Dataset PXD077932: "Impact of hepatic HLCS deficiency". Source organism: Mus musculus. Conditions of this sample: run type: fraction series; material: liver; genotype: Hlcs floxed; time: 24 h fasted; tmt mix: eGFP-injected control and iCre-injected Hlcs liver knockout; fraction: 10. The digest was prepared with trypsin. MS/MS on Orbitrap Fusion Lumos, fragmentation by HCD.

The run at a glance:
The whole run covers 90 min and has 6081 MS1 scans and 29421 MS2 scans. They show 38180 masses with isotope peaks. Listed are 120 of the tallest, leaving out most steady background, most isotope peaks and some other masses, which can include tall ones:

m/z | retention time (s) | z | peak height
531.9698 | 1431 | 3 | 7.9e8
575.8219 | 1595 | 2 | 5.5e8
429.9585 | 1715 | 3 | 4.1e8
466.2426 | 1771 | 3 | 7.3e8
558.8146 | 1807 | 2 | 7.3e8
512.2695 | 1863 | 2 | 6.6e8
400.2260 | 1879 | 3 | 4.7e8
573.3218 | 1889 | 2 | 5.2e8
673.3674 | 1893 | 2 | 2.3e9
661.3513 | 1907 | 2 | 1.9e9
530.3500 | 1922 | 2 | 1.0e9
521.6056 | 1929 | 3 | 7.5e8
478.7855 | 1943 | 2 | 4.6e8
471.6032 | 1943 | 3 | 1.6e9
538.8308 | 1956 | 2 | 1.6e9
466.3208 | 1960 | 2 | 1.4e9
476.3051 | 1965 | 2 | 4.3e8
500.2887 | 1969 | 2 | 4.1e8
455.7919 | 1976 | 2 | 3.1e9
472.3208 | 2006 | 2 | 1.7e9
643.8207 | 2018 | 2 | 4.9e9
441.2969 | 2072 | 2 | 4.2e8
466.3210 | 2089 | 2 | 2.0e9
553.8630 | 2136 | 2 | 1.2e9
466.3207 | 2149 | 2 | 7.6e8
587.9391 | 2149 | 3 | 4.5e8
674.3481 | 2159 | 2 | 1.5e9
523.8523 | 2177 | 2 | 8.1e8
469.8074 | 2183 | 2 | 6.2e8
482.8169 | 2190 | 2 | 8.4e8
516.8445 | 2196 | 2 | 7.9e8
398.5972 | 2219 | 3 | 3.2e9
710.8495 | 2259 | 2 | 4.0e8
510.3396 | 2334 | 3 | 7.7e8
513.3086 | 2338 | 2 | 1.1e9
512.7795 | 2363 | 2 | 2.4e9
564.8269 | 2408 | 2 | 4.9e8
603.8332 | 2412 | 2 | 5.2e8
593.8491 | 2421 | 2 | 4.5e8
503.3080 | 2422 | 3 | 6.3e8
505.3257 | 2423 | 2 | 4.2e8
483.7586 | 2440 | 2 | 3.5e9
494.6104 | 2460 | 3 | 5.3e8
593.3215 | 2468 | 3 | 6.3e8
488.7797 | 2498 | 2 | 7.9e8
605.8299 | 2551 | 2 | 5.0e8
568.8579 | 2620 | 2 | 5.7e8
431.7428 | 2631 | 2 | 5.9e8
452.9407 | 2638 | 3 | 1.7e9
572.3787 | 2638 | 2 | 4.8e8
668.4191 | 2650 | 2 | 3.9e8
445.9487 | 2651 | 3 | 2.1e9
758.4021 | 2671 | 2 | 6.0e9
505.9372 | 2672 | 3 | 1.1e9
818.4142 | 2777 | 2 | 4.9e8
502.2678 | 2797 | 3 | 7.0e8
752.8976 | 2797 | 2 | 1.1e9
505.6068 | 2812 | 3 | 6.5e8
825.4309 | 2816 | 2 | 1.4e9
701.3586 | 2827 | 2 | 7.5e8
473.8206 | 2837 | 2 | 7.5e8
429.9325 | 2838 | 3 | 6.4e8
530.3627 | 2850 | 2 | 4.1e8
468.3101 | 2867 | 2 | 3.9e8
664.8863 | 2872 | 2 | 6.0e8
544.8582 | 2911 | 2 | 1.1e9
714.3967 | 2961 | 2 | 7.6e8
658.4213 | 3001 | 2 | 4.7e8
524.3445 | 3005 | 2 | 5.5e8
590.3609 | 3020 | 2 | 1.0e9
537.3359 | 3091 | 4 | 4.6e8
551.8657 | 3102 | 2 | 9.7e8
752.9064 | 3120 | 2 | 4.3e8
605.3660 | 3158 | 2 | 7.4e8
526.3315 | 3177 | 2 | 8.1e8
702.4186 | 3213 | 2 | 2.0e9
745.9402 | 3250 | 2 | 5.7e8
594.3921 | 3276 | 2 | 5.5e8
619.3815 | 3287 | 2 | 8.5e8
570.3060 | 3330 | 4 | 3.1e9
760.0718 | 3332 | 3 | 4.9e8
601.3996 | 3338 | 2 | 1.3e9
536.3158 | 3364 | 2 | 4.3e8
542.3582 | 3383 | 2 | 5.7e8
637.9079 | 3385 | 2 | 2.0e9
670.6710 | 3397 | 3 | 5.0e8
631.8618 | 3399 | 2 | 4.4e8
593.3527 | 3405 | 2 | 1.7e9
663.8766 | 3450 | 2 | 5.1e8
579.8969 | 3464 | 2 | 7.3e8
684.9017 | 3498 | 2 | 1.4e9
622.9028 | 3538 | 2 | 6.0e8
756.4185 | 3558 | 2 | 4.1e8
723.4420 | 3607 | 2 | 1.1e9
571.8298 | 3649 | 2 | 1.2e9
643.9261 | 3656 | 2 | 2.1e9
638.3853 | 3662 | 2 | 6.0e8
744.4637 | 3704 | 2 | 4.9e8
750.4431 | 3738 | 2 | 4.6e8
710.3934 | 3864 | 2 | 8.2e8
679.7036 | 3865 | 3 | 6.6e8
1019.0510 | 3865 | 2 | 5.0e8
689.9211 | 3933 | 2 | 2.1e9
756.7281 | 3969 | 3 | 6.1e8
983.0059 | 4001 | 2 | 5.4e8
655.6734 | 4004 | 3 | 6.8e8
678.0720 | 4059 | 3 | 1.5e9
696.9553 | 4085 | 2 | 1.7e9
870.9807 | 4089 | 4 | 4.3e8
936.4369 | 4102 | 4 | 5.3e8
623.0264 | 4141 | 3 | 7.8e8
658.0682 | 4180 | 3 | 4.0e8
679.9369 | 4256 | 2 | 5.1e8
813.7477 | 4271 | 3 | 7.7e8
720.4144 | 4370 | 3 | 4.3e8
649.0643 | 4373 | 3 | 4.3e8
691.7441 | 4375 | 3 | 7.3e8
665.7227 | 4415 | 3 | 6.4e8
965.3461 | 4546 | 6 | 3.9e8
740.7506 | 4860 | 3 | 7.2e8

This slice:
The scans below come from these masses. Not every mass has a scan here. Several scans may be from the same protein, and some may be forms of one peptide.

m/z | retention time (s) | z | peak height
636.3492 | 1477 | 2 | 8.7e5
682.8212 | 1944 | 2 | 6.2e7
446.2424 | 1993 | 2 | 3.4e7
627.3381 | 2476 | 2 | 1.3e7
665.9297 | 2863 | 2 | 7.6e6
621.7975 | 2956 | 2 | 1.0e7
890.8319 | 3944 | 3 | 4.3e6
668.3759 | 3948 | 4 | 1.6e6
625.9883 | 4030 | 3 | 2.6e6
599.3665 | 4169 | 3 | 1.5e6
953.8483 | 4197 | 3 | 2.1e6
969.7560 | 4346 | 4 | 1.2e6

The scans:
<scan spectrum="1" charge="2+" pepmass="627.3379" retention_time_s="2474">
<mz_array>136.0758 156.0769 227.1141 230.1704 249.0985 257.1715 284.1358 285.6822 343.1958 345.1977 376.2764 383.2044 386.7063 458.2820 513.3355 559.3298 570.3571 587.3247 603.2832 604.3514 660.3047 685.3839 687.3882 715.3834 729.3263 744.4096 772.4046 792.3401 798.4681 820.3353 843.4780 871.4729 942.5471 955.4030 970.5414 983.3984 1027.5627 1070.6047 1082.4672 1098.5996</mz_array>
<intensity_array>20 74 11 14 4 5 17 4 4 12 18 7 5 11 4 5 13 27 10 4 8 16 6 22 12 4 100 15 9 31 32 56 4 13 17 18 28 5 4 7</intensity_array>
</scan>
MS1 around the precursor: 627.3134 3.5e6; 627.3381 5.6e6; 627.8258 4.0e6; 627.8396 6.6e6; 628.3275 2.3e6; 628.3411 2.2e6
Annotation: y1 (156.0769), y2 (227.1141), whole tag (230.1704), y3 (284.1358), b1 (345.1977), y4 (383.2044), b2 (458.2820), a3 (559.3298), b3 (587.3247), a4 (687.3882), b4 (715.3834), a5 (744.4096), b5 (772.4046), a6 (843.4780), b6 (871.4729), a7 (942.5471), b7 (970.5414), b8 (1027.5627), a9 (1070.6047), b9 (1098.5996)
Leading candidate: [+229.1629]-DLEQGVVGAH, 0.99

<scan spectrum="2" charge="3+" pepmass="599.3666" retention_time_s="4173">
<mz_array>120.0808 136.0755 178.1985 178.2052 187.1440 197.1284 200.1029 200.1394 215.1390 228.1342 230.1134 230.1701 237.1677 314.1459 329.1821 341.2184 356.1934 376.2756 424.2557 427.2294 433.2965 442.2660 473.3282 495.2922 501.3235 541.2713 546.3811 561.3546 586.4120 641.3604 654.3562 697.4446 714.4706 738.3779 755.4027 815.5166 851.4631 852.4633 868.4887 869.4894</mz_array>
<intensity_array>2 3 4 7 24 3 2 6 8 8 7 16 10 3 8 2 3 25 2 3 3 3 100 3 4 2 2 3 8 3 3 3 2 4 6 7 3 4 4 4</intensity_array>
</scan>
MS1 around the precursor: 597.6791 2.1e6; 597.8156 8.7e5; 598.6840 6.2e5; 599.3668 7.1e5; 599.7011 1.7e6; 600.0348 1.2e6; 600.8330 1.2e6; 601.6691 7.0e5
Annotation: a2 (187.1440), b2-H2O (197.1284), internal AQ (200.1029), internal LN-CO (200.1394), b2 (215.1390), internal LN (228.1342), internal TQ (230.1134), whole tag (230.1701), y2(2+) (237.1677), internal AQN (314.1459), b3 (329.1821), internal LNL (341.2184), internal QNL (356.1934), y1 (376.2756), b4-H2O (424.2557), internal NLAQ (427.2294), b4 (442.2660), y2 (473.3282), b5-H2O (495.2922), y3 (586.4120), b6 (641.3604), y4-NH3 (697.4446), y4 (714.4706), b7-NH3 (738.3779), b7 (755.4027), y5 (815.5166), b8-NH3 (851.4631), b8 (868.4887)
Leading candidate: TLNLAQNLLTQLPK[+229.1629], 0.99

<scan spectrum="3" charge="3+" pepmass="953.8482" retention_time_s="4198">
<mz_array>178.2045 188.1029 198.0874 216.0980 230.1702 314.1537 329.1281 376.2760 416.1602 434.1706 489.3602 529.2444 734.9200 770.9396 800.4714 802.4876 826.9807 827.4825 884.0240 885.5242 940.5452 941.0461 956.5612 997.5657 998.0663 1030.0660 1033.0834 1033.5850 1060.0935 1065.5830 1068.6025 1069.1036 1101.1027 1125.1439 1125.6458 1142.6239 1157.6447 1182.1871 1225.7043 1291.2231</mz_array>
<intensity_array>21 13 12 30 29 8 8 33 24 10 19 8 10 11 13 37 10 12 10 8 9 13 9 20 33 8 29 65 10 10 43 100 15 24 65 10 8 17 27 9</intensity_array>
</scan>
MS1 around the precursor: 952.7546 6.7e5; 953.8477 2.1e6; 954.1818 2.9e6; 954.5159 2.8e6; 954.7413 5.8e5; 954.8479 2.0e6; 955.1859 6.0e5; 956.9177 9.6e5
Annotation: a2 (188.1029), b2-H2O (198.0874), b2 (216.0980), whole tag (230.1702), b3-H2O (329.1281), y1 (376.2760), b4-H2O (416.1602), b4 (434.1706), y2 (489.3602), b5-H2O (529.2444), y5 (802.4876), y6-CH4SO (885.5242), y7-CH4SO (956.5612), y9-CH4SO (1142.6239)
Leading candidate: NTMSLLAANNLLAGLRGEAM[+15.9949]PSELK[+229.1629], 0.60

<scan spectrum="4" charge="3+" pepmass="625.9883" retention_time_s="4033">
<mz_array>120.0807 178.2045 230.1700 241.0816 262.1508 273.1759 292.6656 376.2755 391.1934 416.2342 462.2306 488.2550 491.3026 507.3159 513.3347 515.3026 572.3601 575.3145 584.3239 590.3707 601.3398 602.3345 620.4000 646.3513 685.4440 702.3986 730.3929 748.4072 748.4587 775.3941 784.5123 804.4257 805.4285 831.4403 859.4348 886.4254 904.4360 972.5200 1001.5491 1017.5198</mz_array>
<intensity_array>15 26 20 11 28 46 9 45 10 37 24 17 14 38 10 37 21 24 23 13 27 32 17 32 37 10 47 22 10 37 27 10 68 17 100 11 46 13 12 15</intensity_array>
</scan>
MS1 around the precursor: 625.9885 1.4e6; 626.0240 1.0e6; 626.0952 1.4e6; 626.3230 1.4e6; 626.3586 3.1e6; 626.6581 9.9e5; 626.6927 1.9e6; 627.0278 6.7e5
Annotation: whole tag (230.1700), y2 (262.1508), y3 (391.1934), b2 (416.2342), y4 (462.2306), b3 (515.3026), y5 (575.3145), b4-H2O (584.3239), b4 (602.3345), y6 (646.3513), a5 (702.3986), b5 (730.3929), y7 (775.3941), a6 (831.4403), b6 (859.4348), y8-H2O (886.4254), y8 (904.4360), b7 (972.5200), y9 (1017.5198)
Leading candidate: [+229.1629]-ADVSQELEEALAESR, 0.99
Another precursor seems to contribute: [+229.1629]-EEIFGPVQQIMK[+229.1629] (3+, m/z 626.36): y1 (376.2755), b2 (488.2550), y2 (507.3159), b3 (601.3398), y3 (620.4000), b4 (748.4072), y4 (748.4587), b5 (805.4285), b7 (1001.5491)

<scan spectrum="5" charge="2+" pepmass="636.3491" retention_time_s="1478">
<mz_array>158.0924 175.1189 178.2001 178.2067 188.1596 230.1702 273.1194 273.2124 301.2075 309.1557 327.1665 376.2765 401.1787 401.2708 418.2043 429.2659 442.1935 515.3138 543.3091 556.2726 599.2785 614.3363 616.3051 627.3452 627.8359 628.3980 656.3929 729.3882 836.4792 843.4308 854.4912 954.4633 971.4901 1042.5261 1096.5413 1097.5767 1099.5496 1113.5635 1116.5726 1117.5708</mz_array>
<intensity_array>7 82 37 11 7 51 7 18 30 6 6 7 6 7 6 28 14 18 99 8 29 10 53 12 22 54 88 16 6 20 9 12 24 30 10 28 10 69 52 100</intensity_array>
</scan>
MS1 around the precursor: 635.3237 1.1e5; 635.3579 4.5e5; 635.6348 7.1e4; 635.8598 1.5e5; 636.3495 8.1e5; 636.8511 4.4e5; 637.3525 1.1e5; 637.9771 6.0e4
Annotation: y1-NH3 (158.0924), y1 (175.1189), whole tag (230.1702), y2-NH3 (273.1194), a1 (273.2124), b1 (301.2075), internal PTQ-H2O (309.1557), internal PTQ (327.1665), y3-NH3 (401.1787), a2 (401.2708), y3 (418.2043), b2 (429.2659), internal PTQD (442.1935), a3 (515.3138), b3 (543.3091), y5-NH3 (599.2785), y5 (616.3051), parent-H2O(2+) (627.3452), parent-NH3(2+) (627.8359), a4 (628.3980), b4 (656.3929), y6 (729.3882), b6-H2O (836.4792), y7 (843.4308), b6 (854.4912), y8-NH3 (954.4633), y8 (971.4901), b8 (1097.5767)
Leading candidate: [+229.1629]-AQNIPTQDR, 0.99

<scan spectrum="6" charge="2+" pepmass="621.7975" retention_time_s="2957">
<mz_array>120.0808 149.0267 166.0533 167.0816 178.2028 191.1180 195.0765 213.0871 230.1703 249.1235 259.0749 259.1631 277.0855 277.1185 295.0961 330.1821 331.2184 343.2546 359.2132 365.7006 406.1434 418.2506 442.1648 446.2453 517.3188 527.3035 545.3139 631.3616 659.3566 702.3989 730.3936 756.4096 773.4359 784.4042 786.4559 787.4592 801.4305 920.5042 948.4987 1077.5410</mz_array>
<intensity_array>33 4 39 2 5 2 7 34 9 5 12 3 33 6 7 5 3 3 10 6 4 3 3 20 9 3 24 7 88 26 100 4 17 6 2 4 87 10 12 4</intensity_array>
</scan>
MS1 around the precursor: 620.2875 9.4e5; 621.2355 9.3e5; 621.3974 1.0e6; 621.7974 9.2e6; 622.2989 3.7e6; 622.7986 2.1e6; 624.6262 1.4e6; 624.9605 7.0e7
Annotation: immonium F (120.0808), y1 (166.0533), whole tag (230.1703), internal FE-CO (249.1235), y2-H2O (277.0855), internal FE (277.1185), y2 (295.0961), a1 (331.2184), b1 (359.2132), a2 (418.2506), y3 (442.1648), b2 (446.2453), a3 (517.3188), b3-H2O (527.3035), b3 (545.3139), a4 (631.3616), b4 (659.3566), a5 (702.3989), b5 (730.3936), a6 (773.4359), b6-NH3 (784.4042), b6 (801.4305), a7 (920.5042), b7 (948.4987), b8 (1077.5410)
Leading candidate: [+229.1629]-ESVNAAFEM[+15.9949], 0.99

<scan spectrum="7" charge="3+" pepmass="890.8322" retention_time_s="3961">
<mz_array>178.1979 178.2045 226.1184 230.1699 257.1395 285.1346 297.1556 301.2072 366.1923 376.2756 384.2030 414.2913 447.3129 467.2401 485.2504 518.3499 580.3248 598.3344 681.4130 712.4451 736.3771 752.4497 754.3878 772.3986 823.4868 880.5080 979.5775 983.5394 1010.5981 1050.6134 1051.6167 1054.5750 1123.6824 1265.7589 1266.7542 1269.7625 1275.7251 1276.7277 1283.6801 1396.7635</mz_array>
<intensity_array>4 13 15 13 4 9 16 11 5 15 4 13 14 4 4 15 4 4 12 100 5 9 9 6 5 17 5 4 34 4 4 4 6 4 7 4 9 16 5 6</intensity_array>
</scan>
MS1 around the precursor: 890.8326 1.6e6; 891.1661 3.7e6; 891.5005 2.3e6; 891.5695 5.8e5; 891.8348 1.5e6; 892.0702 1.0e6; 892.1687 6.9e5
Annotation: whole tag (230.1699), a2 (257.1395), b2 (285.1346), internal PQA (297.1556), b3-H2O (366.1923), y1 (376.2756), b3 (384.2030), y2 (447.3129), b4-H2O (467.2401), b4 (485.2504), y3 (518.3499), b5-H2O (580.3248), b5 (598.3344), y4 (681.4130), y5 (752.4497), b7-H2O (754.3878), b7 (772.3986), y6 (823.4868), y7 (880.5080), y8 (979.5775), y9 (1050.6134), y9+i (1051.6167), y11 (1275.7251)
Leading candidate: HFVTISSPLATQIPQAVGAAYAAK[+229.1629], 0.99

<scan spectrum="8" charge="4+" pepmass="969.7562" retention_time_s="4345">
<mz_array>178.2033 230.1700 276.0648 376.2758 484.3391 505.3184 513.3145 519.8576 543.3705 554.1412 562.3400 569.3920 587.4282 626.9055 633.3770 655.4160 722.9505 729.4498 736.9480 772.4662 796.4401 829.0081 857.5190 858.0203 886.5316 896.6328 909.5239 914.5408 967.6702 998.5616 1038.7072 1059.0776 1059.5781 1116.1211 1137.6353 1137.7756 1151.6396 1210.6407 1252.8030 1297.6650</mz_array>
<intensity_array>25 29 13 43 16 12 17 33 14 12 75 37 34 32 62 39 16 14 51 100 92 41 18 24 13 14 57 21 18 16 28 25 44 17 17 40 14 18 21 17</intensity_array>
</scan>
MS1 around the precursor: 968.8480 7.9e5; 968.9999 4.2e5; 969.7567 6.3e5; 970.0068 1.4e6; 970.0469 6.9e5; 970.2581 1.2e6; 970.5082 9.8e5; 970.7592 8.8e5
Annotation: whole tag (230.1700), internal C[+57.0215]D (276.0648), y1 (376.2758), b5(2+) (484.3391), y2 (505.3184), b6(2+) (519.8576), internal M[+15.9949]MC[+57.0215]D (554.1412), y3 (562.3400), b7(2+) (569.3920), b1 (587.4282), b8(2+) (626.9055), y4 (633.3770), b9(2+) (655.4160), b10(2+) (736.9480), b11(2+) (772.4662), y5 (796.4401), b12(2+) (829.0081), b13(2+) (857.5190), b13(2+)+i (858.0203), b4 (896.6328), y6 (909.5239), b15(2+) (914.5408), b5 (967.6702), b6 (1038.7072), b17(2+) (1059.0776), b17(2+)+i (1059.5781), y8 (1137.6353), b7 (1137.7756), b8 (1252.8030), y9 (1297.6650)
Leading candidate: [+229.1629]-K[+229.1629]PVIAAVN[+0.9840]GYALGGGC[+57.0215]ELAM[+15.9949]MC[+57.0215]DIIYAGEK[+229.1629], 0.55; alternatively [+229.1629]-K[+229.1629]PVIAAVN[+0.9840]GYALGGGC[+57.0215]ELAMM[+15.9949]C[+57.0215]DIIYAGEK[+229.1629], 0.45
Same sequence; the site is what is uncertain.

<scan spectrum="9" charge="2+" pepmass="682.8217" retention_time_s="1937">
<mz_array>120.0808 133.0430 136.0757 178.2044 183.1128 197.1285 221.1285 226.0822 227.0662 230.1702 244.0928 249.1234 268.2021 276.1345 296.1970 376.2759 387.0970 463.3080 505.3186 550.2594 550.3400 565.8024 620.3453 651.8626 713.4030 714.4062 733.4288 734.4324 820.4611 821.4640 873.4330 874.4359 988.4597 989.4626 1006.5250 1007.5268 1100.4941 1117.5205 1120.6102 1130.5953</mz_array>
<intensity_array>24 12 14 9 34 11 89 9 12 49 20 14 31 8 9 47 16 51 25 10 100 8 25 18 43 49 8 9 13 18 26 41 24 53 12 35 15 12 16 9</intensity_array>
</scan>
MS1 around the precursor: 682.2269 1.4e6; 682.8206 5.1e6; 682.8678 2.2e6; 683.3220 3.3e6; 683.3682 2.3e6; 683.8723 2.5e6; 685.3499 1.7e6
Annotation: immonium F (120.0808), immonium C(cam) (133.0430), immonium Y (136.0757), a2 (221.1285), whole tag (230.1702), internal QD (244.0928), b2 (249.1234), internal FQ (276.1345), y1 (376.2759), y2 (463.3080), y3 (550.3400), y4 (713.4030), y5 (873.4330), y6 (988.4597)
Leading candidate: TFQDC[+57.0215]YSSK[+229.1629], 0.99

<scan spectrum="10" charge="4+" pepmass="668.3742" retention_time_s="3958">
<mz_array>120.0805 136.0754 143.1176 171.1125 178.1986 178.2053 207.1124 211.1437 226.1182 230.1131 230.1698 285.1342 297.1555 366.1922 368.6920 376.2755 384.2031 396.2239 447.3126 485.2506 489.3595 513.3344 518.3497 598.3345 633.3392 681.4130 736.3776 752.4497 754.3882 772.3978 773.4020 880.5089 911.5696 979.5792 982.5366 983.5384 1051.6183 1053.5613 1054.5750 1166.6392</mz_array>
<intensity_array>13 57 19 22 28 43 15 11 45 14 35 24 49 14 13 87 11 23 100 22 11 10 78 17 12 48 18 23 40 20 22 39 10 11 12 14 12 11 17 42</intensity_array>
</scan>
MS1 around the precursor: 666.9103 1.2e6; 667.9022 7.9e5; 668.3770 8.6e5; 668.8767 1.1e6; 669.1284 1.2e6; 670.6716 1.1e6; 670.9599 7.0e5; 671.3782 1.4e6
Same neutral mass as scan 7, in a different charge state and at about the same time. The peaks in common include that scan's b7, y1, y2, y3, y4, y5, y7 and y8.
Annotation: immonium F (120.0805), immonium Y (136.0754), internal AV-CO (143.1176), internal AV (171.1125), internal PL (211.1437), internal PQ (226.1182), internal TQ (230.1131), whole tag (230.1698), b2 (285.1342), internal PQA (297.1555), b3-H2O (366.1922), y1 (376.2755), b3 (384.2031), internal PQAV (396.2239), y2 (447.3126), b4 (485.2506), y3 (518.3497), b5 (598.3345), y4 (681.4130), y5 (752.4497), b7-H2O (754.3882), b7 (772.3978), y7 (880.5089), y8 (979.5792), b9 (982.5366), b9+i (983.5384)
Leading candidate: HFVTISSPLATQIPQAVGAAYAAK[+229.1629], 0.99

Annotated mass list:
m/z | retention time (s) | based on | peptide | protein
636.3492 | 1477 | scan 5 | [+229.1629]-AQNIPTQDR | Echdc2
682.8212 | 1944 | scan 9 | TFQDC[+57.0215]YSSK[+229.1629] | Echs1
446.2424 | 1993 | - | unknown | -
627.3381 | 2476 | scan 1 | [+229.1629]-DLEQGVVGAH | Grhpr
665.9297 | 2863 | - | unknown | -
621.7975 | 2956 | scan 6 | [+229.1629]-ESVNAAFEM[+15.9949] | Echs1
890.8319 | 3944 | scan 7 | HFVTISSPLATQIPQAVGAAYAAK[+229.1629] | Bckdha
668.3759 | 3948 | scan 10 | HFVTISSPLATQIPQAVGAAYAAK[+229.1629] | Bckdha
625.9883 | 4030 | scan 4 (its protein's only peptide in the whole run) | [+229.1629]-ADVSQELEEALAESR | Slc2a9 (rests on one peptide)
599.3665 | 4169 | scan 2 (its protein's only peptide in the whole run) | TLNLAQNLLTQLPK[+229.1629] | Cpn2 (rests on one peptide)
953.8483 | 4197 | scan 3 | NTMSLLAANNLLAGLRGEAM[+15.9949]PSELK[+229.1629] (uncertain) | Grhpr, if the peptide is right
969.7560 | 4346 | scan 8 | [+229.1629]-K[+229.1629]PVIAAVN[+0.9840]GYALGGGC[+57.0215]ELAM[+15.9949]MC[+57.0215]DIIYAGEK[+229.1629] (site uncertain) | Echs1

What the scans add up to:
- Scans 6, 8 and 9: 3 peptides of Enoyl-CoA hydratase, mitochondrial (Echs1, Q8BH95). These scans cover residues 107-115, 128-157 and 242-250 of its 290 residues.